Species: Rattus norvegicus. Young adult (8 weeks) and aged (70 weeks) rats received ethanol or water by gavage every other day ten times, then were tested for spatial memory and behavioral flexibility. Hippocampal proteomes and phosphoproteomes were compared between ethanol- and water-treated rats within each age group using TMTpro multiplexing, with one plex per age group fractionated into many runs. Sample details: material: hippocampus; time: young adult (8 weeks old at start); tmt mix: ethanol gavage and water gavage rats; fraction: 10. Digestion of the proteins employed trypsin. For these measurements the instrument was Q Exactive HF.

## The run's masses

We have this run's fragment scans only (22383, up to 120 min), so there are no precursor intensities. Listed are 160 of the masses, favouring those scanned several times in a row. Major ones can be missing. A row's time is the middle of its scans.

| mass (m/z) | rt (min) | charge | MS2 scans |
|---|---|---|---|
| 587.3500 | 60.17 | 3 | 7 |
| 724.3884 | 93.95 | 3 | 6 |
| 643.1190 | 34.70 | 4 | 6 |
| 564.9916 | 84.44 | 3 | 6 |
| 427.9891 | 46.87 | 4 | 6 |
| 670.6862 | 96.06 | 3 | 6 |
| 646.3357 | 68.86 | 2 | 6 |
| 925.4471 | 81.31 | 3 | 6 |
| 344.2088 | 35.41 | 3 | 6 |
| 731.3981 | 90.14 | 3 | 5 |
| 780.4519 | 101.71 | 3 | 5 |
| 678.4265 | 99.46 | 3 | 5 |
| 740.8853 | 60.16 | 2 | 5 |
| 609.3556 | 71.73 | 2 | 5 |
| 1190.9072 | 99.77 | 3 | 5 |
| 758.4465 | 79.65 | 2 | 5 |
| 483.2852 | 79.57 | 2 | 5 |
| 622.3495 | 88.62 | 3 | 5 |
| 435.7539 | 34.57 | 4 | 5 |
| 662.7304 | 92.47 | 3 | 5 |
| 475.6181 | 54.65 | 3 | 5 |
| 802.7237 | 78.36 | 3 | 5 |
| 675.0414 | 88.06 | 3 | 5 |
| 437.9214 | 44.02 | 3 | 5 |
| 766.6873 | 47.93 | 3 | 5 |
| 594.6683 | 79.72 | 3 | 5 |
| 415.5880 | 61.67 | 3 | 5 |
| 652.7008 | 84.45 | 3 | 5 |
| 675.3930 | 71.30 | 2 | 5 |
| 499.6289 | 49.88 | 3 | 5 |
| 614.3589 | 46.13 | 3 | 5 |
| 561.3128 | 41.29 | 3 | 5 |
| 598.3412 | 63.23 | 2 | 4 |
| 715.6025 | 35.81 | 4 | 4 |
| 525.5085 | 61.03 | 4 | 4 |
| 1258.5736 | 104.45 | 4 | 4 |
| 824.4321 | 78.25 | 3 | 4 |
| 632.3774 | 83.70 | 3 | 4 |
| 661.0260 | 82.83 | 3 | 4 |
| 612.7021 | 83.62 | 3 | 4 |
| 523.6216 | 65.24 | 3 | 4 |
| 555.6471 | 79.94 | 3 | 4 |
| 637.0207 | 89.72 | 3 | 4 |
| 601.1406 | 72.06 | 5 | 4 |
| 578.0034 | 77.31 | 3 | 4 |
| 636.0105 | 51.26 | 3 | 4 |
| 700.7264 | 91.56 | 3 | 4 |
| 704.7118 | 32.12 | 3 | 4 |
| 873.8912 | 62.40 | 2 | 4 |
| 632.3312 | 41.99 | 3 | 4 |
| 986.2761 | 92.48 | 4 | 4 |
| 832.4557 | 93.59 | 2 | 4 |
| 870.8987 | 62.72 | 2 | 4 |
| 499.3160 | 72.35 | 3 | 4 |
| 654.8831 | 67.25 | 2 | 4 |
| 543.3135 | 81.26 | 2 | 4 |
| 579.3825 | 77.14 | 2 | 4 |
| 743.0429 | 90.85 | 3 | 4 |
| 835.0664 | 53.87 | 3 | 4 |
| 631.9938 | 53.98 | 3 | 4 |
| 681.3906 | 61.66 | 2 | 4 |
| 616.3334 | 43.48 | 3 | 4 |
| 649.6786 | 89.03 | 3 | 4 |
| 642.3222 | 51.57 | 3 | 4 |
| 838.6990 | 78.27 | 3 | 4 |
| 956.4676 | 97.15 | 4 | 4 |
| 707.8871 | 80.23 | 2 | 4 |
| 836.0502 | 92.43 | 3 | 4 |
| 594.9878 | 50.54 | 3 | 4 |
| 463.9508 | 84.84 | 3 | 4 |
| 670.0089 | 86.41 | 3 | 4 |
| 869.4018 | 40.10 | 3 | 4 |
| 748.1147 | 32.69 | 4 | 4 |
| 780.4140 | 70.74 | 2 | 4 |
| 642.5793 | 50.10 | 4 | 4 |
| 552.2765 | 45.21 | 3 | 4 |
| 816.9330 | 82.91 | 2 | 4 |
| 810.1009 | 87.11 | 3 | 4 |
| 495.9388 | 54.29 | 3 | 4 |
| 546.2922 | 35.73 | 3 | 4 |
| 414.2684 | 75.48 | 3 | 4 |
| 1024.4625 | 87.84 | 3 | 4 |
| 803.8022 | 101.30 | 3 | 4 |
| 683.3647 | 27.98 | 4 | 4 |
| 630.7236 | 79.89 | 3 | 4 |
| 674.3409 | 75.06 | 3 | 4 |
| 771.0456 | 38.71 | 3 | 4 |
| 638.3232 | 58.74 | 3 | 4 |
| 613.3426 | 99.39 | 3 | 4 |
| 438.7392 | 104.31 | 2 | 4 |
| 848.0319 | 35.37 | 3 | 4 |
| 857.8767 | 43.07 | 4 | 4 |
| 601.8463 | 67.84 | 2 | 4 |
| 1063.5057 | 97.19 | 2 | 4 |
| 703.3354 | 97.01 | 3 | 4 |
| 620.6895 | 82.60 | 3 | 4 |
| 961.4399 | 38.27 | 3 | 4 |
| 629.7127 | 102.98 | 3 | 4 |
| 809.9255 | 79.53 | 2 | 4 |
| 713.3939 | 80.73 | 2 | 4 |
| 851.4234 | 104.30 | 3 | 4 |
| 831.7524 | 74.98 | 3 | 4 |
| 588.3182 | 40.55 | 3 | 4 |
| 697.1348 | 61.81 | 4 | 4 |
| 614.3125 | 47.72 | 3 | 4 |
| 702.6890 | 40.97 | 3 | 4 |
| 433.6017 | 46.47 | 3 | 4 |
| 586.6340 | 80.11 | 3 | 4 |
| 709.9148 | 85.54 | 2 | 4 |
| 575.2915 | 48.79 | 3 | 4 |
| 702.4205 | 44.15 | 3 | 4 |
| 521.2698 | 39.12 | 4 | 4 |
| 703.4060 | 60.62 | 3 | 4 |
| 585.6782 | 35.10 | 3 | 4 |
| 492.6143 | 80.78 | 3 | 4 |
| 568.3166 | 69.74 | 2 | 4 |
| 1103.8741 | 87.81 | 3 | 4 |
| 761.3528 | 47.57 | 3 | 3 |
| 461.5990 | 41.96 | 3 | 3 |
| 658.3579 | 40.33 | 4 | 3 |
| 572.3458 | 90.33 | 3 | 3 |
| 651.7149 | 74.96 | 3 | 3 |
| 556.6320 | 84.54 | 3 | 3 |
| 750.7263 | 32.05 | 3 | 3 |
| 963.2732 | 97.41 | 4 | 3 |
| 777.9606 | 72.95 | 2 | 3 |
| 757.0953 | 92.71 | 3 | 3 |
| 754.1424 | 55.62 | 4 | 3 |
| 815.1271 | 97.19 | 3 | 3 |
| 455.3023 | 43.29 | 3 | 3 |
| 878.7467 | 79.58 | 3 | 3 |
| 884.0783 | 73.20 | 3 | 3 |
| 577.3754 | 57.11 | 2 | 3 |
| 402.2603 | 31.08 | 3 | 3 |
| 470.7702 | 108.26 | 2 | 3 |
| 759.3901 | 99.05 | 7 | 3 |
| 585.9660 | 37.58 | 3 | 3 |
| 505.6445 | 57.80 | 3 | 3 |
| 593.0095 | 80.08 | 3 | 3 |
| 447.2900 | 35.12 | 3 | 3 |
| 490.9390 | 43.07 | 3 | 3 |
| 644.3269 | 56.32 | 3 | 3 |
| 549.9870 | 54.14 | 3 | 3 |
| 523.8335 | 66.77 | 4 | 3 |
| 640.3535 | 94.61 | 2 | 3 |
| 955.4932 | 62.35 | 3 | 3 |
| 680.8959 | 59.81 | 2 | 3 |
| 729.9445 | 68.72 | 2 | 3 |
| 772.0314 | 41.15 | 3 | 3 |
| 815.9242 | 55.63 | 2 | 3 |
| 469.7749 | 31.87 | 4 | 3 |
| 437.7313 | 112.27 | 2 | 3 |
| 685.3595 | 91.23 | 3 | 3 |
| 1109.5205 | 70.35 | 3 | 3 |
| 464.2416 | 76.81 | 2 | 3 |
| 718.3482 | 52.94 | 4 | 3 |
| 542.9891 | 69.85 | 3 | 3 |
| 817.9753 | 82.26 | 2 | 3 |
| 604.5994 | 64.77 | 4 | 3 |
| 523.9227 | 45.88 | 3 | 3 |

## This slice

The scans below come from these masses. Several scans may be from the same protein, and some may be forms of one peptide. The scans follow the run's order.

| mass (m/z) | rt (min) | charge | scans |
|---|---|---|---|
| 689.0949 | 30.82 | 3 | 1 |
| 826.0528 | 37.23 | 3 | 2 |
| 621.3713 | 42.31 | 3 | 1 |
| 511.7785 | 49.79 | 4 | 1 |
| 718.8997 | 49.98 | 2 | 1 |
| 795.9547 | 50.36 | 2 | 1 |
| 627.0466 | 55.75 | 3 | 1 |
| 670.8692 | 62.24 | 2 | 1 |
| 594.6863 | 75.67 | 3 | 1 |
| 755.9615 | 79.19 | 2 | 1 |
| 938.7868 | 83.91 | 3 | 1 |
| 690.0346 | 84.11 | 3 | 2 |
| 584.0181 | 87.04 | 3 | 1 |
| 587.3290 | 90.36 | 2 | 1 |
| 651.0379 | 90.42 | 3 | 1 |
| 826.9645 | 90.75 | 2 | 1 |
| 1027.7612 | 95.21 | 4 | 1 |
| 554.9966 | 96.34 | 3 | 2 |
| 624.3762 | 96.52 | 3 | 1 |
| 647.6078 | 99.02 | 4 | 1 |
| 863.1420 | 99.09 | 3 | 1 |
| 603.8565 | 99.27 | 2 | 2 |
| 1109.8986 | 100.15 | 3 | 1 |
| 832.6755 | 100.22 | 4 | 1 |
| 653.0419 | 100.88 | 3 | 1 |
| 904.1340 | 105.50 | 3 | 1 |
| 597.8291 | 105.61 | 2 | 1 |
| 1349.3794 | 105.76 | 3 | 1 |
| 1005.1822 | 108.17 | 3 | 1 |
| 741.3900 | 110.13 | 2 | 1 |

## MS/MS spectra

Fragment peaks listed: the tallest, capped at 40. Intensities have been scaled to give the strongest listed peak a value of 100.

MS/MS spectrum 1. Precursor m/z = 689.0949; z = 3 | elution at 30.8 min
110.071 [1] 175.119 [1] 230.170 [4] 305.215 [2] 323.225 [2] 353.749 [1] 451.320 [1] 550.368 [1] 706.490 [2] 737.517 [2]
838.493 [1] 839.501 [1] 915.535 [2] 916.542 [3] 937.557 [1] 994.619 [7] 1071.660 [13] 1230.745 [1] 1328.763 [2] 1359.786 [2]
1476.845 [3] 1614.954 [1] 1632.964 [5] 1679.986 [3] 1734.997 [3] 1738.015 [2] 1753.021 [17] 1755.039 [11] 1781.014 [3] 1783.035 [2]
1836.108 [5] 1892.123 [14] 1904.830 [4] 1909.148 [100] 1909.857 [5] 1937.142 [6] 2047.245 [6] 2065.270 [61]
Assignments: 451.32 is y1 | 706.49 is y3 | 353.75 is y3++ | 1071.66 is y6 | 1328.76 is y9 | 737.52 is b1 | 994.62 is b4 | 1230.75 is b6 | 1359.79 is b7 | 1614.95 is b9 | 2065.27 is p | 110.07 is immonium H | 305.22 is cleaved tag
Top hit: [TMTpro]-K[TMTpro]AADVHEVRK[TMTpro]
Match confidence: probable, 90%
Not ruled out: none

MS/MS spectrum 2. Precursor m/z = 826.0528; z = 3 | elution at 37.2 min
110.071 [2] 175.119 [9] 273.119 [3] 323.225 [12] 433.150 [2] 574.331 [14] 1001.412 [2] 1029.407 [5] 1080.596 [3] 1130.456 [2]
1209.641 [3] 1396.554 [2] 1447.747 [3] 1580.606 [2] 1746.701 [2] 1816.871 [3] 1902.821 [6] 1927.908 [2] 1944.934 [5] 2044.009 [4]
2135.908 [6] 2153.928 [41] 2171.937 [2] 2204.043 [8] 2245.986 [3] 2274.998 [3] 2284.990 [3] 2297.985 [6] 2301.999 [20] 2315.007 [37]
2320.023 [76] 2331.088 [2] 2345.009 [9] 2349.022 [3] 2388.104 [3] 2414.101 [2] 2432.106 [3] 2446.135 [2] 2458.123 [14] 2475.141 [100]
Assignments: no assignments
Top hit: no peptide assigned

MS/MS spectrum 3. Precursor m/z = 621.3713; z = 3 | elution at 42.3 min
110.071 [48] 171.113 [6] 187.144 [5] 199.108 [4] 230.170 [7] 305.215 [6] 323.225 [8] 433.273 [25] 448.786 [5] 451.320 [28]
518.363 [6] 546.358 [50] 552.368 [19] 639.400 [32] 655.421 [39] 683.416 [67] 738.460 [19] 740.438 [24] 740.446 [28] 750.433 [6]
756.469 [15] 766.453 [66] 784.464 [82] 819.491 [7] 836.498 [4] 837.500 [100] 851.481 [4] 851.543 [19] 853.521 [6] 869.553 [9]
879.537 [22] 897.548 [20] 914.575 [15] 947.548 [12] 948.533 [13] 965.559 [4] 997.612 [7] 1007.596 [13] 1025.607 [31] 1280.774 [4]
Assignments: 451.32 is y1 | 552.37 is y2 | 639.40 is y3 | 740.45 is y4 | 837.50 is y5 | 965.56 is y6 | 433.27 is b1 | 546.36 is b2 | 683.42 is b3 | 784.46 is b4 | 897.55 is b5 | 1025.61 is b6 | 819.49 is y5-H2O | 947.55 is y6-H2O | 948.53 is y6-NH3 | 766.45 is b4-H2O | 879.54 is b5-H2O | 1007.60 is b6-H2O | 518.36 is a2 | 655.42 is a3 | 756.47 is a4 | 869.55 is a5 | 997.61 is a6 | 171.11 is PT-CO internal | 199.11 is PT internal | 110.07 is immonium H | 305.22 is cleaved tag
Top hit: [TMTpro]-QLHTLQPTSTK[TMTpro]
Match confidence: confident, 99%
Not ruled out: none

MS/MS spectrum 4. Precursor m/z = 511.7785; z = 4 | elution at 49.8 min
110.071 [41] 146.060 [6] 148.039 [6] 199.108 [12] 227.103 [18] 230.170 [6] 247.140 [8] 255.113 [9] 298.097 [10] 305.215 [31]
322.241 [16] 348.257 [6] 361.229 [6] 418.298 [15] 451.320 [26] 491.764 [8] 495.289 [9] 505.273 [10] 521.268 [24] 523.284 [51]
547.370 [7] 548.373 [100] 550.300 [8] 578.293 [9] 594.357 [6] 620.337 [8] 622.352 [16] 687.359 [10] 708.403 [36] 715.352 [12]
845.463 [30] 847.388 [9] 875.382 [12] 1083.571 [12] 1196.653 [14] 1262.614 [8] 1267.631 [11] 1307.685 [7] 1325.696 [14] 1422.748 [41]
Assignments: 451.32 is y1 | 548.37 is y2 | 708.40 is y3 | 845.46 is y4 | 491.76 is y5++ | 1083.57 is y6 | 1196.65 is y7 | 1325.70 is y8 | 1422.75 is y9 | 523.28 is b1 | 622.35 is b2 | 1307.69 is y8-H2O | 495.29 is a1 | 594.36 is a2 | 199.11 is PE-CO internal | 227.10 is PE internal | 298.10 is HC[Carbamidomethyl] internal | 578.29 is PEITH internal | 715.35 is PEITHH internal | 110.07 is immonium H | 305.22 is cleaved tag
Top hit: [TMTpro]-W[Dioxidation]VPEITHHC[Carbamidomethyl]PK[TMTpro]
Match confidence: probable, 90%
Not ruled out: none

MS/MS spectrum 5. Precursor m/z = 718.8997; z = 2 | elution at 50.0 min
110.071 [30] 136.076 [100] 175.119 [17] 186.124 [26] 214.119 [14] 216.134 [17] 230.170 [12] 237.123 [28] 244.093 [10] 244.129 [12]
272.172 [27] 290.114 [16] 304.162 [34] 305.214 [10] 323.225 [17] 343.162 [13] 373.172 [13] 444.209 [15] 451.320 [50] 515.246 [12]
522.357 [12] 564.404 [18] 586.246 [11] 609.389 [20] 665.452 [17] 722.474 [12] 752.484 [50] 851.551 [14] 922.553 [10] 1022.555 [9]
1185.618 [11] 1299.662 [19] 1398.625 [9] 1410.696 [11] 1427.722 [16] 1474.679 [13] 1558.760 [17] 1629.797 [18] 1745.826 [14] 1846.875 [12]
Assignments: 451.32 is y1 | 564.40 is y2 | 665.45 is y3 | 752.48 is y4 | 851.55 is y5 | 214.12 is b2 | 343.16 is b3 | 586.25 is b5 | 186.12 is a2 | 305.21 is cleaved tag
Top hit: NVENEVSTLK[TMTpro]
Match confidence: confident, 99%
Not ruled out: none

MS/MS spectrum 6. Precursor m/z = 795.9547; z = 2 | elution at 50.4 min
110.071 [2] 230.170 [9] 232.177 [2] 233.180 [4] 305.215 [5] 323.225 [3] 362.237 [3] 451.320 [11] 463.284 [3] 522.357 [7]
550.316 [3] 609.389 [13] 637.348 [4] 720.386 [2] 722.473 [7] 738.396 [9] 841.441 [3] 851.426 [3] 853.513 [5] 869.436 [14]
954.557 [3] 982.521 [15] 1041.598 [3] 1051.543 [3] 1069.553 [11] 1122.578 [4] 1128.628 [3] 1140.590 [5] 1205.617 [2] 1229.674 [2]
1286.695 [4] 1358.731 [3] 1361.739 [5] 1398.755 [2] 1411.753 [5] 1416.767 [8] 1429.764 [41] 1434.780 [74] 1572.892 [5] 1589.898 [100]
Assignments: 451.32 is y1 | 522.36 is y2 | 609.39 is y3 | 722.47 is y4 | 853.51 is y5 | 954.56 is y6 | 1041.60 is y7 | 1128.63 is y8 | 1229.67 is y9 | 362.24 is b1 | 463.28 is b2 | 550.32 is b3 | 637.35 is b4 | 738.40 is b5 | 869.44 is b6 | 982.52 is b7 | 1069.55 is b8 | 1140.59 is b9 | 720.39 is b5-H2O | 851.43 is b6-H2O | 1051.54 is b8-H2O | 1122.58 is b9-H2O | 841.44 is a6 | 305.22 is cleaved tag
Top hit: [TMTpro]-GTSSTMLSAK[TMTpro]
Match confidence: confident, 99%
Not ruled out: none

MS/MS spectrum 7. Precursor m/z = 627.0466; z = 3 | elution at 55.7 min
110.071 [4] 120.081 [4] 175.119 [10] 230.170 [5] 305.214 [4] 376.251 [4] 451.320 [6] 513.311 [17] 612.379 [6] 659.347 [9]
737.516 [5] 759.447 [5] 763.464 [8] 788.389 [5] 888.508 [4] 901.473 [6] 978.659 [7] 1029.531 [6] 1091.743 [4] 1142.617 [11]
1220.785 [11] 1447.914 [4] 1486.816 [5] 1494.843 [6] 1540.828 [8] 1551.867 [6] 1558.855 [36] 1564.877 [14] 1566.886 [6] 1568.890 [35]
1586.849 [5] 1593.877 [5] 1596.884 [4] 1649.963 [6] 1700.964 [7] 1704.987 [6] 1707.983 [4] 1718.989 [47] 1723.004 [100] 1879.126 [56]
Assignments: 175.12 is y1 | 659.35 is y5 | 788.39 is y6 | 901.47 is y7 | 1029.53 is y8 | 1142.62 is y9 | 737.52 is b1 | 978.66 is b3 | 1091.74 is b4 | 1220.79 is b5 | 1447.91 is b7 | 1879.13 is p | 305.21 is cleaved tag
Top hit: [TMTpro]-K[TMTpro]LQLELNQER
Match confidence: confident, 99%
Not ruled out: none

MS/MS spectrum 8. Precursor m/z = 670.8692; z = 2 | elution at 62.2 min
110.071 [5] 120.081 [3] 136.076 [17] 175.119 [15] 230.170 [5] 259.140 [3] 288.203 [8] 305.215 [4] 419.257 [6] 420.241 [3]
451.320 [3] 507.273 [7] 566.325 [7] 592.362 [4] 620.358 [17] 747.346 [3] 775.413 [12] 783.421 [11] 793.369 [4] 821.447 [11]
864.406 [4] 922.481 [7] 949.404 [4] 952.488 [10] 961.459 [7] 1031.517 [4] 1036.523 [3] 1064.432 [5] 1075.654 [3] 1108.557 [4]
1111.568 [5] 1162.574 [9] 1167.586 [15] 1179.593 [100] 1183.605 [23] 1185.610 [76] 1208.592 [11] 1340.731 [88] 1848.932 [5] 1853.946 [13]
Assignments: 175.12 is y1 | 775.41 is y7 | 922.48 is y8 | 419.26 is b1 | 566.33 is b2 | 821.45 is b5 | 952.49 is b6 | 259.14 is y2-NH3 | 1340.73 is p | 120.08 is immonium F | 305.22 is cleaved tag
Top hit: [TMTpro]-NFPSAMITR
Match confidence: probable, 85%
Not ruled out: none

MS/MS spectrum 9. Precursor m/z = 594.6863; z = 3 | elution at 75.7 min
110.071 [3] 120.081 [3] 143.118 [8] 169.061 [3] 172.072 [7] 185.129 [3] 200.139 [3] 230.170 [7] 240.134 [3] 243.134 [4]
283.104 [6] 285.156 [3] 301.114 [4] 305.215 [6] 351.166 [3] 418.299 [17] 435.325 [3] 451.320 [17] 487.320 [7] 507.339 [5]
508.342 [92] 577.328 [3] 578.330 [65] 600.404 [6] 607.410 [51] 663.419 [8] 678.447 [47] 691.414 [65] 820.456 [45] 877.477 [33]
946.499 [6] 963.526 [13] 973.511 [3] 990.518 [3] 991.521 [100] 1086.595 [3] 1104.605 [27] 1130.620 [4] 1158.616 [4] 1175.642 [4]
Assignments: 451.32 is y1 | 508.34 is y2 | 607.41 is y3 | 678.45 is y4 | 418.30 is b1 | 578.33 is b2 | 691.41 is b3 | 820.46 is b4 | 877.48 is b5 | 991.52 is b6 | 1104.61 is b7 | 1175.64 is b8 | 973.51 is b6-H2O | 1086.60 is b7-H2O | 1158.62 is b8-NH3 | 663.42 is a3 | 963.53 is a6 | 172.07 is GN internal | 185.13 is IA internal | 243.13 is IE internal | 283.10 is EGN-H2O internal | 285.16 is GNI internal | 301.11 is EGN internal | 305.22 is cleaved tag
Top hit: [TMTpro]-LC[Carbamidomethyl]IEGNIAVGK[TMTpro]
Match confidence: confident, 99%
Not ruled out: none

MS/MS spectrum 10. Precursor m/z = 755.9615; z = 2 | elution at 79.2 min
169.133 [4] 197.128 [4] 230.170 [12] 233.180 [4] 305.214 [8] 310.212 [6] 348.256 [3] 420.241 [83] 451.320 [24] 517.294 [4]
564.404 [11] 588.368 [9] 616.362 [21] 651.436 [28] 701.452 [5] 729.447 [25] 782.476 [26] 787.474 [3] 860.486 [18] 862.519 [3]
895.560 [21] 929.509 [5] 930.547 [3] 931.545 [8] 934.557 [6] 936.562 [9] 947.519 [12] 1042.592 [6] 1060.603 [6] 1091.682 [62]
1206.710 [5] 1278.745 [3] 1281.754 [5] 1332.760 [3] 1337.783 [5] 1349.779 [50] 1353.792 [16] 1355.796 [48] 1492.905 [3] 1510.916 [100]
Assignments: 451.32 is y1 | 564.40 is y2 | 651.44 is y3 | 782.48 is y4 | 895.56 is y5 | 1091.68 is y7 | 420.24 is b1 | 517.29 is b2 | 616.36 is b3 | 729.45 is b4 | 860.49 is b5 | 947.52 is b6 | 1060.60 is b7 | 929.51 is b6-H2O | 1042.59 is b7-H2O | 588.37 is a3 | 701.45 is a4 | 1510.92 is p | 169.13 is PV-CO internal | 197.13 is PV internal | 310.21 is PVL internal | 305.21 is cleaved tag
Top hit: [TMTpro]-DPVLMSLK[TMTpro]
Match confidence: confident, 99%
Not ruled out: none

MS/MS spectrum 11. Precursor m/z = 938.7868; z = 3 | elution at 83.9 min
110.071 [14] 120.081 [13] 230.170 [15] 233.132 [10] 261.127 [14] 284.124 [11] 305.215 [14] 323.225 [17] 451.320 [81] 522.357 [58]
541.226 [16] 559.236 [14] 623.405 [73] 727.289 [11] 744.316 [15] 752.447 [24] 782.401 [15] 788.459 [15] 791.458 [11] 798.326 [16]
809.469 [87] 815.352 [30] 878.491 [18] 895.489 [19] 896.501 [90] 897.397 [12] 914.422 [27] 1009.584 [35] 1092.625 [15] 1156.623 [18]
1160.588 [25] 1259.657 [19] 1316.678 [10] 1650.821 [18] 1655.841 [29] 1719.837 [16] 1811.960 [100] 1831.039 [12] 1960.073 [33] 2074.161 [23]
Assignments: 451.32 is y1 | 522.36 is y2 | 623.41 is y3 | 752.45 is y4 | 809.47 is y5 | 896.50 is y6 | 1009.58 is y7 | 1156.62 is y8 | 559.24 is b6 | 744.32 is b8 | 815.35 is b9 | 914.42 is b10 | 791.46 is y5-H2O | 878.49 is y6-H2O | 1092.63 is y8-CH4SO | 541.23 is b6-H2O | 727.29 is b8-NH3 | 798.33 is b9-NH3 | 897.40 is b10-NH3 | 233.13 is IM[Oxidation]-CO internal | 261.13 is IM[Oxidation] internal | 305.22 is cleaved tag
Top hit: AEGSDVANAVLDGADC[Carbamidomethyl]IM[Oxidation]LSGETAK[TMTpro]
Match confidence: confident, 99%
Not ruled out: none

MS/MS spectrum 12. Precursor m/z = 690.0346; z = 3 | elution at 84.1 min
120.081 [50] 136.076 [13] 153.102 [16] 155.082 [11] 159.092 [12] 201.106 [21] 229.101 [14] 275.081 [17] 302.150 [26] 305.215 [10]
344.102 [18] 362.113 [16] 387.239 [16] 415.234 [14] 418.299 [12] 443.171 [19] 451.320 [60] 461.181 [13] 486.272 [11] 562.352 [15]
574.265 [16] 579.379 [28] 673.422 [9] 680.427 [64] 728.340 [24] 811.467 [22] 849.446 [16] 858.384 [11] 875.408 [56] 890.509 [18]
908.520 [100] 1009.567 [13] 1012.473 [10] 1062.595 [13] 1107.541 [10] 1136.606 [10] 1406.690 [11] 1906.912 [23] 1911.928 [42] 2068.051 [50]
Assignments: 451.32 is y1 | 579.38 is y2 | 680.43 is y3 | 811.47 is y4 | 908.52 is y5 | 1009.57 is y6 | 275.08 is b2 | 362.11 is b3 | 461.18 is b4 | 574.27 is b5 | 728.34 is b7 | 875.41 is b8 | 562.35 is y2-NH3 | 890.51 is y5-H2O | 1062.60 is y7-H2O | 344.10 is b3-H2O | 443.17 is b4-H2O | 858.38 is b8-NH3 | 155.08 is PG internal | 201.11 is PM-CO internal | 229.10 is PM internal | 302.15 is PGF internal | 415.23 is LPGF internal | 486.27 is PGFIA internal | 120.08 is immonium F | 305.22 is cleaved tag
Top hit: C[Carbamidomethyl]NSVLPGFIATPMTQK[TMTpro]
Match confidence: confident, 99%
Not ruled out: none

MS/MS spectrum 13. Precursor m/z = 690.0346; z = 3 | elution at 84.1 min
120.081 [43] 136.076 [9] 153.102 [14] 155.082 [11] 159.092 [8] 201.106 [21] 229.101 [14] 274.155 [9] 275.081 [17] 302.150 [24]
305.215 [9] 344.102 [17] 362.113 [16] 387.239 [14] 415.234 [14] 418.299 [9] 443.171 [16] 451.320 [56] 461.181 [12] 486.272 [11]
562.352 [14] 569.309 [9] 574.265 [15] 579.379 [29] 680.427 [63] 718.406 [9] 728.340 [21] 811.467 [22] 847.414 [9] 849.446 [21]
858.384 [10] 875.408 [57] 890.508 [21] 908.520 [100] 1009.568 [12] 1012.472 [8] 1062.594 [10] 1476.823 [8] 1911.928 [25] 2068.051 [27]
Same precursor as scan 12 and at about the same time. Shared peaks include that scan's b7, b8, y1, y2, y3, y4, y5 and y6.
Assignments: 451.32 is y1 | 579.38 is y2 | 680.43 is y3 | 811.47 is y4 | 908.52 is y5 | 1009.57 is y6 | 275.08 is b2 | 362.11 is b3 | 461.18 is b4 | 574.27 is b5 | 728.34 is b7 | 875.41 is b8 | 562.35 is y2-NH3 | 890.51 is y5-H2O | 1062.59 is y7-H2O | 1476.82 is y11-H2O | 344.10 is b3-H2O | 443.17 is b4-H2O | 858.38 is b8-NH3 | 847.41 is a8 | 155.08 is PG internal | 201.11 is PM-CO internal | 229.10 is PM internal | 302.15 is PGF internal | 415.23 is LPGF internal | 486.27 is PGFIA internal | 120.08 is immonium F | 305.22 is cleaved tag
Top hit: C[Carbamidomethyl]NSVLPGFIATPMTQK[TMTpro]
Match confidence: confident, 99%
Not ruled out: none

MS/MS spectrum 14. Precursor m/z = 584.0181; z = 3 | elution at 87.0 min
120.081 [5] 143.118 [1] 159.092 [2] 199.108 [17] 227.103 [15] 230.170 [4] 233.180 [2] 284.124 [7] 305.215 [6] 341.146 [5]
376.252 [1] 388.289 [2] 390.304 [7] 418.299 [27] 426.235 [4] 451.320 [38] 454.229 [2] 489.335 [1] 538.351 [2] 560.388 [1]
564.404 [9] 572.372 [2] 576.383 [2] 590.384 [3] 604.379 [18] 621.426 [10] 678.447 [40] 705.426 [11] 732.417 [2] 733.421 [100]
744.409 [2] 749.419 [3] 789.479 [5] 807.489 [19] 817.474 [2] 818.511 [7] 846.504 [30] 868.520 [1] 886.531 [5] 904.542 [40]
Assignments: 451.32 is y1 | 564.40 is y2 | 621.43 is y3 | 678.45 is y4 | 807.49 is y5 | 904.54 is y6 | 418.30 is b1 | 604.38 is b2 | 733.42 is b3 | 846.50 is b4 | 789.48 is y5-H2O | 886.53 is y6-H2O | 390.30 is a1 | 576.38 is a2 | 705.43 is a3 | 818.51 is a4 | 199.11 is PE-CO internal | 227.10 is PE internal | 284.12 is PEG internal | 341.15 is PEGG internal | 454.23 is PEGGL internal | 159.09 is immonium W | 305.22 is cleaved tag
Top hit: [TMTpro]-IWEIPEGGLK[TMTpro]
Match confidence: confident, 99%
Not ruled out: none

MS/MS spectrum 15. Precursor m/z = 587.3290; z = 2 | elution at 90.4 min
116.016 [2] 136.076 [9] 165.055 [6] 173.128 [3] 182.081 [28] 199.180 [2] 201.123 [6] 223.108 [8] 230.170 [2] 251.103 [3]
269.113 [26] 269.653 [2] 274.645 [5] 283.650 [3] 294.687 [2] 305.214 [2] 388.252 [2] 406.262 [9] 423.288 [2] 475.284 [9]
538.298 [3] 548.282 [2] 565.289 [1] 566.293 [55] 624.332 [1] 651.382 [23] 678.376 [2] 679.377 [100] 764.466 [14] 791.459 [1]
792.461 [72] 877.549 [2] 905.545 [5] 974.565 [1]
Assignments: 182.08 is y1 | 269.11 is y2 | 406.26 is b1 | 566.29 is b2 | 679.38 is b3 | 792.46 is b4 | 905.55 is b5 | 251.10 is y2-H2O | 548.28 is b2-H2O | 974.57 is b6-H2O | 538.30 is a2 | 651.38 is a3 | 764.47 is a4 | 877.55 is a5 | 173.13 is IS-CO internal | 201.12 is IS internal | 136.08 is immonium Y | 305.21 is cleaved tag
Top hit: [TMTpro]-TC[Carbamidomethyl]LLISY
Match confidence: probable, 95%
Not ruled out: none

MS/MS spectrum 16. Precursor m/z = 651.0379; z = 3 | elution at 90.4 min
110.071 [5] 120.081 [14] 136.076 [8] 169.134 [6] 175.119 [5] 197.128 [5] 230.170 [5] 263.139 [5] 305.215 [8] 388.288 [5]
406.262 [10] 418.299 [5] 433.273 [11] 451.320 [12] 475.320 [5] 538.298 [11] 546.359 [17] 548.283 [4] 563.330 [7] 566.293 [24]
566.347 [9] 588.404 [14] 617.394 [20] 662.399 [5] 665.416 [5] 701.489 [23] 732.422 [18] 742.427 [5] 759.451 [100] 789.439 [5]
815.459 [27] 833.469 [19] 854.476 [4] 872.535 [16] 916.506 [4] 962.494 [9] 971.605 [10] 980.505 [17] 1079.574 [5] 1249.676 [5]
Assignments: 175.12 is y1 | 563.33 is y4 | 662.40 is y5 | 759.45 is y6 | 872.54 is y7 | 971.61 is y8 | 433.27 is b1 | 546.36 is b2 | 617.39 is b3 | 732.42 is b4 | 833.47 is b5 | 980.51 is b6 | 1079.57 is b7 | 742.43 is y6-NH3 | 815.46 is b5-H2O | 916.51 is b6-CH4SO | 962.49 is b6-H2O | 169.13 is PV-CO internal | 197.13 is PV internal | 120.08 is immonium F | 305.22 is cleaved tag
Top hit: [TMTpro]-QLADTM[Oxidation]VLPVIQFR
Match confidence: confident, 99%
Not ruled out: none

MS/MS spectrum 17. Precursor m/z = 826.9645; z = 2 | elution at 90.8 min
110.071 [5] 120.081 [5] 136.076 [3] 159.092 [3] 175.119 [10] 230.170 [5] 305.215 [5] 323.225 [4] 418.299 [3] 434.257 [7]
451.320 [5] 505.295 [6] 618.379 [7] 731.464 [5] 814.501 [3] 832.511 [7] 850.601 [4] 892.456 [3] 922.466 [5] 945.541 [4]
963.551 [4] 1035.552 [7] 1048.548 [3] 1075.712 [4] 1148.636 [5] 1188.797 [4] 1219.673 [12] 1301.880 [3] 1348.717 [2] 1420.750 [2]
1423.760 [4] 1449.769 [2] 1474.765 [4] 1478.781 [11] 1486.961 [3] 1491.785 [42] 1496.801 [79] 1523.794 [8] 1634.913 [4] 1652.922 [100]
Assignments: 175.12 is y1 | 922.47 is y8 | 1035.55 is y9 | 1148.64 is y10 | 1219.67 is y11 | 434.26 is b1 | 505.30 is b2 | 618.38 is b3 | 731.46 is b4 | 832.51 is b5 | 963.55 is b6 | 814.50 is b5-H2O | 945.54 is b6-H2O | 1652.92 is p | 305.22 is cleaved tag
Top hit: [TMTpro]-EAIITMISSVER
Match confidence: confident, 99%
Not ruled out: none

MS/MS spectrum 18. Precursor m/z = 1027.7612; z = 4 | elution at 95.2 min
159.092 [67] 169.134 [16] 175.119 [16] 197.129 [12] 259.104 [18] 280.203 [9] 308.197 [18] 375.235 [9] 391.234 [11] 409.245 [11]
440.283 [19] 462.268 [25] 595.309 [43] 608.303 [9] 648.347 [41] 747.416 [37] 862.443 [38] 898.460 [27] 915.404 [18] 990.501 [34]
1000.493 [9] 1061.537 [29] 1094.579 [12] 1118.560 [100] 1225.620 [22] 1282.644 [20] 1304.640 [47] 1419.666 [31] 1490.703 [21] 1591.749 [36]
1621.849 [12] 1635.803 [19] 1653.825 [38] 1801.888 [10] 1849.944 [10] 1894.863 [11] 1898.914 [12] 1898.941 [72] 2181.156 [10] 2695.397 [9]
Assignments: 175.12 is y1 | 375.24 is y3 | 462.27 is y4 | 648.35 is y5 | 747.42 is y6 | 862.44 is y7 | 990.50 is y8 | 1061.54 is y9 | 1118.56 is y10 | 1304.64 is y11 | 1419.67 is y12 | 1490.70 is y13 | 1591.75 is y14 | 1801.89 is y16 | 1898.94 is y17 | 1653.83 is b14 | 1849.94 is b16 | 1635.80 is b14-H2O | 169.13 is PV-CO internal | 197.13 is PV internal | 259.10 is SGN internal | 308.20 is PPI internal | 409.25 is PPIT internal | 595.31 is PPITAD internal | 159.09 is immonium W
Top hit: [TMTpro]-SNGLGPVMSGNTAYPVISC[Carbamidomethyl]PPITADWGAQDVWSSLR
Match confidence: probable, 90%
Not ruled out: none

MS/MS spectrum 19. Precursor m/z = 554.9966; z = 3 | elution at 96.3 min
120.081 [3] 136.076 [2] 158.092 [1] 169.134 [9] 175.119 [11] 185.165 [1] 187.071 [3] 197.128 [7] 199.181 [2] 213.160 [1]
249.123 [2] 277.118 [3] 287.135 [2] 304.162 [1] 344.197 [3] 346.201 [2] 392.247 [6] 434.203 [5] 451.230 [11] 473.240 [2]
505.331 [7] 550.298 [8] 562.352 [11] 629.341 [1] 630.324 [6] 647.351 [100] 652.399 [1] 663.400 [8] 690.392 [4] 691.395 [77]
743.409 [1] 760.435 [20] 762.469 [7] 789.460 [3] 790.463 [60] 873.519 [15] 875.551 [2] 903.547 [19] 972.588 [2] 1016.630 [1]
Assignments: 175.12 is y1 | 304.16 is y2 | 451.23 is y3 | 550.30 is y4 | 647.35 is y5 | 760.44 is y6 | 873.52 is y7 | 972.59 is y8 | 392.25 is b1 | 505.33 is b2 | 562.35 is b3 | 691.40 is b4 | 790.46 is b5 | 903.55 is b6 | 1016.63 is b7 | 158.09 is y1-NH3 | 287.14 is y2-NH3 | 434.20 is y3-NH3 | 629.34 is y5-H2O | 630.32 is y5-NH3 | 743.41 is y6-NH3 | 663.40 is a4 | 762.47 is a5 | 875.55 is a6 | 169.13 is PV-CO internal | 185.17 is VL-CO internal | 187.07 is GE internal | 197.13 is PV internal | 213.16 is VL internal | 249.12 is FE-CO internal | 277.12 is FE internal | 344.20 is PVF internal | 473.24 is PVFE internal | 120.08 is immonium F
Top hit: [TMTpro]-SLGEVLLPVFER
Match confidence: confident, 99%
Not ruled out: none

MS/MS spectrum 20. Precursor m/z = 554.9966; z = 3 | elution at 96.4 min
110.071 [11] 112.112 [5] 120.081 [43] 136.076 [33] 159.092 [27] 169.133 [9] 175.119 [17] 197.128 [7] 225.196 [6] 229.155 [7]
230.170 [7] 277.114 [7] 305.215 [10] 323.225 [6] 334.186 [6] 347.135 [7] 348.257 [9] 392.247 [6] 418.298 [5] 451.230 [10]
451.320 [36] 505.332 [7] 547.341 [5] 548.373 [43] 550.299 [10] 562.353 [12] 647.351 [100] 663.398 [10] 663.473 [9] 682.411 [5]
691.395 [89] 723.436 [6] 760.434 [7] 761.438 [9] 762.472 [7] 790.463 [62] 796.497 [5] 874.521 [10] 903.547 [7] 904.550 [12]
The same precursor as scan 19 and at about the same time. Recurring here: that scan's b4, b5, b6, y1, y3, y4, y5 and y6.
Assignments: 175.12 is y1 | 451.23 is y3 | 550.30 is y4 | 647.35 is y5 | 760.43 is y6 | 392.25 is b1 | 505.33 is b2 | 562.35 is b3 | 691.40 is b4 | 790.46 is b5 | 903.55 is b6 | 663.40 is a4 | 762.47 is a5 | 169.13 is PV-CO internal | 197.13 is PV internal | 120.08 is immonium F | 305.22 is cleaved tag
Top hit: [TMTpro]-SLGEVLLPVFER
Match confidence: confident, 99%
Not ruled out: none

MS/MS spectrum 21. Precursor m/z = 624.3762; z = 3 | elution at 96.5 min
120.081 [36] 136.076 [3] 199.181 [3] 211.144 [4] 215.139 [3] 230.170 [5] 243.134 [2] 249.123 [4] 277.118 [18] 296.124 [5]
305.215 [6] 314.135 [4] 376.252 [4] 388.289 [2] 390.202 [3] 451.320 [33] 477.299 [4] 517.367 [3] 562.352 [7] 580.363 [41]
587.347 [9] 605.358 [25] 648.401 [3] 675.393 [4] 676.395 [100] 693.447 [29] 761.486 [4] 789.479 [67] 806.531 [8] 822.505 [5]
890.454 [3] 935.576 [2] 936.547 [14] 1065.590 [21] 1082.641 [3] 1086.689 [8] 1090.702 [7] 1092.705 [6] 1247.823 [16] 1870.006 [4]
Assignments: 451.32 is y1 | 580.36 is y2 | 693.45 is y3 | 806.53 is y4 | 935.58 is y5 | 1082.64 is y6 | 376.25 is b1 | 477.30 is b2 | 605.36 is b3 | 676.40 is b4 | 789.48 is b5 | 936.55 is b6 | 1065.59 is b7 | 562.35 is y2-H2O | 587.35 is b3-H2O | 648.40 is a4 | 761.49 is a5 | 215.14 is EI-CO internal | 243.13 is EI internal | 249.12 is FE-CO internal | 277.12 is FE internal | 390.20 is IFE internal | 120.08 is immonium F | 305.22 is cleaved tag
Top hit: [TMTpro]-ATQAIFEILEK[TMTpro]
Match confidence: confident, 99%
Not ruled out: none

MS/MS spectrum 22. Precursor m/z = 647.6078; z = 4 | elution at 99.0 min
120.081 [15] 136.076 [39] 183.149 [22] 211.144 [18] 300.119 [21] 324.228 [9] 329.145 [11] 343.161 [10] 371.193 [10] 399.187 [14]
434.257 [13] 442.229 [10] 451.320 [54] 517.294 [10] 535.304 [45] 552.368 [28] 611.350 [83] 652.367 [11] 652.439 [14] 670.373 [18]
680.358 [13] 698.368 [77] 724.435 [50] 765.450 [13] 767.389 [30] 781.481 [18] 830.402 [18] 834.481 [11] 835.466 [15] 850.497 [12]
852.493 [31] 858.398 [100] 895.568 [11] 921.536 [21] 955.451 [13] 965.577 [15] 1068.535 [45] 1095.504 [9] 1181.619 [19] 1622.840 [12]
Assignments: 451.32 is y1 | 611.35 is y2 | 724.44 is y3 | 852.49 is y4 | 965.58 is y5 | 434.26 is b1 | 535.30 is b2 | 698.37 is b3 | 858.40 is b4 | 955.45 is b5 | 1068.54 is b6 | 1181.62 is b7 | 1622.84 is b11 | 834.48 is y4-H2O | 835.47 is y4-NH3 | 517.29 is b2-H2O | 680.36 is b3-H2O | 670.37 is a3 | 830.40 is a4 | 183.15 is PL-CO internal | 211.14 is PL internal | 324.23 is PLI internal | 329.15 is VDN internal | 343.16 is DNL internal | 442.23 is IVDN internal | 652.37 is PLIVDN internal | 136.08 is immonium Y
Top hit: [TMTpro]-ETYC[Carbamidomethyl]PLIVDNLLQLC[Carbamidomethyl]K[TMTpro]
Match confidence: confident, 99%
Not ruled out: none

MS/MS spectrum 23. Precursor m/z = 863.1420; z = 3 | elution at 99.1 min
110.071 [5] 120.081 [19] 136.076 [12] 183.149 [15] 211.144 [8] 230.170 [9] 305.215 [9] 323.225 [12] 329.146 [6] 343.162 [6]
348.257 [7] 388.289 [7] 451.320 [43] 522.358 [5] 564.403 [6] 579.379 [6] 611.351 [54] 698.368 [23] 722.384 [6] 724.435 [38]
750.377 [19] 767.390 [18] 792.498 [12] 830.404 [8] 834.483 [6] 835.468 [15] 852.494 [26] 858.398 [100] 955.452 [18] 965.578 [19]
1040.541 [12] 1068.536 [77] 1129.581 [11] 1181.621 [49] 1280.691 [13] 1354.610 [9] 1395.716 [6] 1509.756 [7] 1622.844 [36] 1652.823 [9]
Same neutral mass as scan 22, at another charge and at about the same time. Recurring here: scan 22's b6, b7, b11, y1, y2, y3, y4 and y5.
Assignments: 451.32 is y1 | 611.35 is y2 | 724.44 is y3 | 852.49 is y4 | 965.58 is y5 | 698.37 is b3 | 858.40 is b4 | 955.45 is b5 | 1068.54 is b6 | 1181.62 is b7 | 1280.69 is b8 | 1395.72 is b9 | 1509.76 is b10 | 1622.84 is b11 | 834.48 is y4-H2O | 835.47 is y4-NH3 | 830.40 is a4 | 1040.54 is a6 | 183.15 is PL-CO internal | 211.14 is PL internal | 329.15 is VDN internal | 343.16 is DNL internal | 136.08 is immonium Y | 305.22 is cleaved tag
Top hit: [TMTpro]-ETYC[Carbamidomethyl]PLIVDNLLQLC[Carbamidomethyl]K[TMTpro]
Match confidence: confident, 99%
Not ruled out: none

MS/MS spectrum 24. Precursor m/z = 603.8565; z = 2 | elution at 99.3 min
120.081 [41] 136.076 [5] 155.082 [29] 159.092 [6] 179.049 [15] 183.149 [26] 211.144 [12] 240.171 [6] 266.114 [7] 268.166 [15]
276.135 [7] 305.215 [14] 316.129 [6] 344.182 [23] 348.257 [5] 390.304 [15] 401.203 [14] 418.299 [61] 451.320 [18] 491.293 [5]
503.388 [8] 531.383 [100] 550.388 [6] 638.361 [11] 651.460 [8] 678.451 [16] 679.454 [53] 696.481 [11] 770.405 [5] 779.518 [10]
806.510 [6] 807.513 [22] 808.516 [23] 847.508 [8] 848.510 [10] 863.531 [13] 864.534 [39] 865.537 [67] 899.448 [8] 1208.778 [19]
Assignments: 344.18 is y3 | 401.20 is y4 | 418.30 is b1 | 531.38 is b2 | 678.45 is b3 | 806.51 is b4 | 863.53 is b5 | 390.30 is a1 | 503.39 is a2 | 268.17 is GPL internal | 120.08 is immonium F | 305.22 is cleaved tag
Top hit: [TMTpro]-LIFQGPLD
Match confidence: confident, 98%
Not ruled out: none

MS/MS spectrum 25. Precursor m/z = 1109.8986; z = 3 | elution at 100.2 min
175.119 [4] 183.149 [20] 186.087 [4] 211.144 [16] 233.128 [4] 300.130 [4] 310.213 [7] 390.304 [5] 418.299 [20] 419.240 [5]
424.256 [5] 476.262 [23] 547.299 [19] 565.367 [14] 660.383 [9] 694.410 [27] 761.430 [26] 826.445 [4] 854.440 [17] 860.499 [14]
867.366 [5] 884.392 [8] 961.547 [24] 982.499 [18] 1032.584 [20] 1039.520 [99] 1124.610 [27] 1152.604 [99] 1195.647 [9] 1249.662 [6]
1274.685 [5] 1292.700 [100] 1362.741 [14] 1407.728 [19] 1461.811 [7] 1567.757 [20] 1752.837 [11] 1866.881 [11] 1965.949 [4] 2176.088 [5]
Assignments: 175.12 is y1 | 419.24 is y3 | 476.26 is y4 | 547.30 is y5 | 660.38 is y6 | 761.43 is y7 | 860.50 is y8 | 961.55 is y9 | 1032.58 is y10 | 1195.65 is y11 | 1292.70 is y12 | 1407.73 is y13 | 1567.76 is y14 | 1752.84 is y16 | 1866.88 is y17 | 1965.95 is y18 | 2176.09 is y20 | 418.30 is b1 | 565.37 is b2 | 694.41 is b3 | 854.44 is b4 | 982.50 is b5 | 1039.52 is b6 | 1152.60 is b7 | 1249.66 is b8 | 1362.74 is b9 | 1461.81 is b10 | 1274.69 is y12-H2O | 390.30 is a1 | 826.45 is a4 | 1124.61 is a7 | 183.15 is LP-CO internal | 186.09 is QG internal | 211.14 is LP internal | 300.13 is NGQ internal | 310.21 is PIV internal | 424.26 is PIVN internal
Top hit: [TMTpro]-IFEC[Carbamidomethyl]QGLPIVNGQC[Carbamidomethyl]DPYATVTLAGPFR
Match confidence: confident, 99%
Not ruled out: none

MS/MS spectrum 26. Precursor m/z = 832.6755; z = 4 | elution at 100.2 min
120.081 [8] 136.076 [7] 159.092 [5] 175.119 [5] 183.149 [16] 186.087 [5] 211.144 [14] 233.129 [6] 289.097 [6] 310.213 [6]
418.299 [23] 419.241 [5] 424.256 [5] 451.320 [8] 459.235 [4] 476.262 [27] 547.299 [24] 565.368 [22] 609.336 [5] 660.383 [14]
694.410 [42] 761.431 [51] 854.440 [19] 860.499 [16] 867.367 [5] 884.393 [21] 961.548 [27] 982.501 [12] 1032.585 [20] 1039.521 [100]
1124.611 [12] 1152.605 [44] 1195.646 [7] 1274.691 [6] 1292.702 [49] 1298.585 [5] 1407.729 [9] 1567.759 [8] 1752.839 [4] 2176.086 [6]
Same neutral mass as scan 25, at another charge and at about the same time. The peaks in common include scan 25's y9, y10, y11, y12, y13, y14, y16 and y20.
Assignments: 175.12 is y1 | 419.24 is y3 | 476.26 is y4 | 547.30 is y5 | 660.38 is y6 | 761.43 is y7 | 860.50 is y8 | 961.55 is y9 | 1032.59 is y10 | 1195.65 is y11 | 1292.70 is y12 | 1407.73 is y13 | 1567.76 is y14 | 1752.84 is y16 | 2176.09 is y20 | 418.30 is b1 | 565.37 is b2 | 694.41 is b3 | 854.44 is b4 | 982.50 is b5 | 1039.52 is b6 | 1152.61 is b7 | 459.24 is y4-NH3 | 1274.69 is y12-H2O | 1124.61 is a7 | 183.15 is LP-CO internal | 186.09 is QG internal | 211.14 is LP internal | 289.10 is C[Carbamidomethyl]Q internal | 310.21 is PIV internal | 424.26 is PIVN internal | 609.34 is PIVNGQ internal | 120.08 is immonium F | 136.08 is immonium Y
Top hit: [TMTpro]-IFEC[Carbamidomethyl]QGLPIVNGQC[Carbamidomethyl]DPYATVTLAGPFR
Match confidence: confident, 99%
Not ruled out: none

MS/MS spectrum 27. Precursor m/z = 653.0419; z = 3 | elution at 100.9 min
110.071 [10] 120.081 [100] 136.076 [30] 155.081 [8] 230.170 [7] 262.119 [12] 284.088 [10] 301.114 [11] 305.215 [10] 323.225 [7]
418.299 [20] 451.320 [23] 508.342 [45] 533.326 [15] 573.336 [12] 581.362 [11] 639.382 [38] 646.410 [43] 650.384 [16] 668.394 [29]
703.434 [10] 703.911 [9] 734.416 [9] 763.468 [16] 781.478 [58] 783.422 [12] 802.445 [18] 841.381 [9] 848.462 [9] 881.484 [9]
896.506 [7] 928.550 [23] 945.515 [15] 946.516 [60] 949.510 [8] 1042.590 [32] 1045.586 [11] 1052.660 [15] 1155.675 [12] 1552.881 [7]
Assignments: 451.32 is y1 | 508.34 is y2 | 639.38 is y3 | 802.45 is y4 | 418.30 is b1 | 581.36 is b2 | 668.39 is b3 | 781.48 is b4 | 928.55 is b5 | 1042.59 is b6 | 1155.68 is b7 | 650.38 is b3-H2O | 763.47 is b4-H2O | 262.12 is FN internal | 120.08 is immonium F | 136.08 is immonium Y | 305.22 is cleaved tag
Top hit: [TMTpro]-IYSLFNLYMGK[TMTpro]
Match confidence: confident, 99%
Not ruled out: none

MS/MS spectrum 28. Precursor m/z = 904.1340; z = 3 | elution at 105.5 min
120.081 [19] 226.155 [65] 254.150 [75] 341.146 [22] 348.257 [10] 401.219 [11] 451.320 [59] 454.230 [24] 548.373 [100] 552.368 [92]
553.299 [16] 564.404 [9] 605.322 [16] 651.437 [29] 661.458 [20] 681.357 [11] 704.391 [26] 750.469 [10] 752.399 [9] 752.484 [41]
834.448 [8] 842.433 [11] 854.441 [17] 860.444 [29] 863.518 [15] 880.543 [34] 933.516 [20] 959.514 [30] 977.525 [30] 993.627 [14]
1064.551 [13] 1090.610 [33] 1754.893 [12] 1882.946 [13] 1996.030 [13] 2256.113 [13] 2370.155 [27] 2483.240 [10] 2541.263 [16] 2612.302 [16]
Assignments: 451.32 is y1 | 564.40 is y2 | 750.47 is y4 | 834.45 is b5 | 933.52 is b6 | 1064.55 is b7 | 120.08 is immonium F
Top hit: [TMTpro]-LAQC[Carbamidomethyl]GVMFDFLDC[Carbamidomethyl]VADLK[TMTpro]
Match confidence: probable, 90%
Not ruled out: none

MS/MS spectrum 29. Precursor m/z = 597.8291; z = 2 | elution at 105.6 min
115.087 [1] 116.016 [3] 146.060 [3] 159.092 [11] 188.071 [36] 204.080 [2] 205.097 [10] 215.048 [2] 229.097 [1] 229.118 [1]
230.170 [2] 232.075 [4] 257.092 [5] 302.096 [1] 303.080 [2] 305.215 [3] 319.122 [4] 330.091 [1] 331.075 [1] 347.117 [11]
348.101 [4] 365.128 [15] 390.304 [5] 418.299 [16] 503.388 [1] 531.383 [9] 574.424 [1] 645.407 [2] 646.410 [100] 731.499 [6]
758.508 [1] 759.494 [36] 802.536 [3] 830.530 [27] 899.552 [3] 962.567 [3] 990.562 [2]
Assignments: 205.10 is y1 | 365.13 is y2 | 418.30 is b1 | 531.38 is b2 | 646.41 is b3 | 759.49 is b4 | 830.53 is b5 | 990.56 is b6 | 347.12 is y2-H2O | 390.30 is a1 | 503.39 is a2 | 731.50 is a4 | 802.54 is a5 | 962.57 is a6 | 204.08 is AC[Carbamidomethyl]-CO internal | 229.12 is LD internal | 232.08 is AC[Carbamidomethyl] internal | 159.09 is immonium W | 305.22 is cleaved tag
Top hit: [TMTpro]-LLDIAC[Carbamidomethyl]W
Match confidence: confident, 99%
Not ruled out: none

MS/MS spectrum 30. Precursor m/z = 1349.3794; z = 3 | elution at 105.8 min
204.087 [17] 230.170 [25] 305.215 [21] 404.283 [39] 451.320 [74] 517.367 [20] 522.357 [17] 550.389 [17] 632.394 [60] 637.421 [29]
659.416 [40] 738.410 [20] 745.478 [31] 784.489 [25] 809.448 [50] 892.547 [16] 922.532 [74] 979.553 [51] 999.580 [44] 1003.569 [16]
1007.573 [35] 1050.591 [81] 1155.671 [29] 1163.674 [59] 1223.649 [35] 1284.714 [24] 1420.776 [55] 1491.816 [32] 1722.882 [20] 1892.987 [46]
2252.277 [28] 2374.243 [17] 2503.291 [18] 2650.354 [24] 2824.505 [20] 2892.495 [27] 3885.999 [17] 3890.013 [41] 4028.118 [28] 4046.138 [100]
Assignments: 451.32 is y1 | 522.36 is y2 | 659.42 is y3 | 1003.57 is y6 | 1722.88 is y12 | 1892.99 is y14 | 738.41 is b4 | 809.45 is b5 | 922.53 is b6 | 979.55 is b7 | 1050.59 is b8 | 1163.67 is b9 | 1420.78 is b11 | 1491.82 is b12 | 4046.14 is p | 305.22 is cleaved tag
Top hit: [TMTpro]-FQSAAIGALQEASEAYLVGLFEDTNLC[Carbamidomethyl]AIHAK[TMTpro]
Match confidence: probable, 90%
Not ruled out: none

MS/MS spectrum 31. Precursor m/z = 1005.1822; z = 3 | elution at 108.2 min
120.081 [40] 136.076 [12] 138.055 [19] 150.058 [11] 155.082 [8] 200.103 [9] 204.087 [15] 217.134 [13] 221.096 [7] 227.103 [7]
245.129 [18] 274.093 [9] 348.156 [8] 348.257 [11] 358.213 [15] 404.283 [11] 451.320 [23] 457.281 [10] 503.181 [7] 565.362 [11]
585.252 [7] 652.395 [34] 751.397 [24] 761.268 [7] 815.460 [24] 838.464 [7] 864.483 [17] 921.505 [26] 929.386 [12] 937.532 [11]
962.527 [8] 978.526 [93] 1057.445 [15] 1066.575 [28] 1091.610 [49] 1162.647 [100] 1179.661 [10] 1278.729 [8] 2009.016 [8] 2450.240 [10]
Assignments: 150.06 is y1 | 221.10 is y2 | 404.28 is b1 | 751.40 is b4 | 864.48 is b5 | 921.51 is b6 | 978.53 is b7 | 1091.61 is b8 | 1162.65 is b9 | 200.10 is QA internal | 217.13 is PF-CO internal | 245.13 is PF internal | 358.21 is PFI internal | 457.28 is PFIV internal | 120.08 is immonium F
Top hit: [TMTpro]-VSMELGGLAPFIVFDSANVDQAVAGAM
Match confidence: probable, 90%
Not ruled out: none

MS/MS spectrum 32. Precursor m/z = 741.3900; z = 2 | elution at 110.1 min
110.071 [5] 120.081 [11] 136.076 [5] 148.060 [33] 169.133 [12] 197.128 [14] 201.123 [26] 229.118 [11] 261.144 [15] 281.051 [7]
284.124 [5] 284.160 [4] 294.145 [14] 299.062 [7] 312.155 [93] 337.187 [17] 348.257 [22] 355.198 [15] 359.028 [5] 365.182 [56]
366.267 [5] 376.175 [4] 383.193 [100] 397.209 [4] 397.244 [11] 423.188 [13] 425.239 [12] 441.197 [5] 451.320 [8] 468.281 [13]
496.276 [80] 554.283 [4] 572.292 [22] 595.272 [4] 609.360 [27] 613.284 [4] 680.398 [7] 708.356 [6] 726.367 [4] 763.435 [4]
Assignments: no assignments
Top hit: no peptide assigned

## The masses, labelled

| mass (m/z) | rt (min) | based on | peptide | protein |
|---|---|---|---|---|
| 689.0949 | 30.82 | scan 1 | [TMTpro]-K[TMTpro]AADVHEVRK[TMTpro] | Pkm |
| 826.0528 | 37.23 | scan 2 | unknown | - |
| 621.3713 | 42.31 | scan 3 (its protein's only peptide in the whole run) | [TMTpro]-QLHTLQPTSTK[TMTpro] | Rogdi (rests on one peptide) |
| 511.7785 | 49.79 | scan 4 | [TMTpro]-W[Dioxidation]VPEITHHC[Carbamidomethyl]PK[TMTpro] | Cdc42 |
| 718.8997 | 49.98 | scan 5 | NVENEVSTLK[TMTpro] | Rock1 |
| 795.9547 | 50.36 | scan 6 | [TMTpro]-GTSSTMLSAK[TMTpro] | Mrpl37 |
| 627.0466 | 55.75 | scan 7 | [TMTpro]-K[TMTpro]LQLELNQER | Rock1 |
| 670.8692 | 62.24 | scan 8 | [TMTpro]-NFPSAMITR | Aldh5a1 |
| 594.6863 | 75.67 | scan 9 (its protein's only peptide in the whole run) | [TMTpro]-LC[Carbamidomethyl]IEGNIAVGK[TMTpro] | Dguok (rests on one peptide) |
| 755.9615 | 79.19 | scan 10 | [TMTpro]-DPVLMSLK[TMTpro] | Coro2b |
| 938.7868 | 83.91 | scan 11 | AEGSDVANAVLDGADC[Carbamidomethyl]IM[Oxidation]LSGETAK[TMTpro] | Pkm |
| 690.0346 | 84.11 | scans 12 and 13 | C[Carbamidomethyl]NSVLPGFIATPMTQK[TMTpro] | Hsd17b8 |
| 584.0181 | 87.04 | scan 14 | [TMTpro]-IWEIPEGGLK[TMTpro] | Coro2b |
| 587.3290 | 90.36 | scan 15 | [TMTpro]-TC[Carbamidomethyl]LLISY | Cdc42 (or a close relative) |
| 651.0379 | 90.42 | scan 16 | [TMTpro]-QLADTM[Oxidation]VLPVIQFR | Appl2 |
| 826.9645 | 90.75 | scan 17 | [TMTpro]-EAIITMISSVER | Plekhg5 |
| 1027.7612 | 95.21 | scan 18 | [TMTpro]-SNGLGPVMSGNTAYPVISC[Carbamidomethyl]PPITADWGAQDVWSSLR | Paics |
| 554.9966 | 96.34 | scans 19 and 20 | [TMTpro]-SLGEVLLPVFER | Plekhg5 |
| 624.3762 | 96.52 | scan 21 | [TMTpro]-ATQAIFEILEK[TMTpro] | Paics |
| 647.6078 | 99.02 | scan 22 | [TMTpro]-ETYC[Carbamidomethyl]PLIVDNLLQLC[Carbamidomethyl]K[TMTpro] | Mrpl37 |
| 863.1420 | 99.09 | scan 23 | [TMTpro]-ETYC[Carbamidomethyl]PLIVDNLLQLC[Carbamidomethyl]K[TMTpro] | Mrpl37 |
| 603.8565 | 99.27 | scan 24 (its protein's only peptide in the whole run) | [TMTpro]-LIFQGPLD | Peli1 (rests on one peptide) |
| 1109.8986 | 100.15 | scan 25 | [TMTpro]-IFEC[Carbamidomethyl]QGLPIVNGQC[Carbamidomethyl]DPYATVTLAGPFR | Rasa3 |
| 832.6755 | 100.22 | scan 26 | [TMTpro]-IFEC[Carbamidomethyl]QGLPIVNGQC[Carbamidomethyl]DPYATVTLAGPFR | Rasa3 |
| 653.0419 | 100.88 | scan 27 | [TMTpro]-IYSLFNLYMGK[TMTpro] | Rasa3 |
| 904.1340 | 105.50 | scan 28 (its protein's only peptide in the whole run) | [TMTpro]-LAQC[Carbamidomethyl]GVMFDFLDC[Carbamidomethyl]VADLK[TMTpro] | Ppp2r5b (rests on one peptide) |
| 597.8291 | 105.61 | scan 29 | [TMTpro]-LLDIAC[Carbamidomethyl]W | Ctsd |
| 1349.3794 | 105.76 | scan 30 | [TMTpro]-FQSAAIGALQEASEAYLVGLFEDTNLC[Carbamidomethyl]AIHAK[TMTpro] | H3-3b |
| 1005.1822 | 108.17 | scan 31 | [TMTpro]-VSMELGGLAPFIVFDSANVDQAVAGAM | Aldh5a1 |
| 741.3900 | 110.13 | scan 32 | unknown | - |

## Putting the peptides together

- Scans 1 and 11: 2 peptides of Pyruvate kinase PKM (Pkm, P11980). These scans cover residues 247-256 and 343-367 of its 531 residues.
- Scans 4 and 15: 2 peptides of Cell division control protein 42 homolog (Cdc42, Q8CFN2). These scans cover residues 17-23 and 97-107 of its 191 residues. 1 of the peptides could also come from a close relative.
- Scans 5 and 7: 2 peptides of Rho-associated protein kinase 1 (Rock1, Q63644). These scans cover residues 511-520 and 1036-1045 of its 1369 residues.
- Scans 6, 22 and 23: 2 peptides of Large ribosomal subunit protein mL37 (Mrpl37, Q6AXT0). These scans cover residues 174-189 and 224-233 of its 423 residues.
- Scans 8 and 31: 2 peptides of Succinate-semialdehyde dehydrogenase, mitochondrial (Aldh5a1, P51650). These scans cover residues 193-201 and 291-317 of its 523 residues.
- Scans 10 and 14: 2 peptides of Coronin (Coro2b, F1LMV9). These scans cover residues 114-123 and 391-398 of its 480 residues.
- Scans 17, 19 and 20: 2 peptides of Pleckstrin homology domain-containing family G member 5 (Plekhg5, Q6RFZ7). These scans cover residues 135-146 and 545-556 of its 1039 residues.
- Scans 18 and 21: 2 peptides of Bifunctional phosphoribosylaminoimidazole carboxylase/phosphoribosylaminoimidazole succinocarboxamide synthetase (Paics, P51583). These scans cover residues 168-178 and 332-367 of its 425 residues.
- Scans 25, 26 and 27: 2 peptides of Ras GTPase-activating protein 3 (Rasa3, Q9QYJ2). These scans cover residues 151-177 and 733-743 of its 834 residues.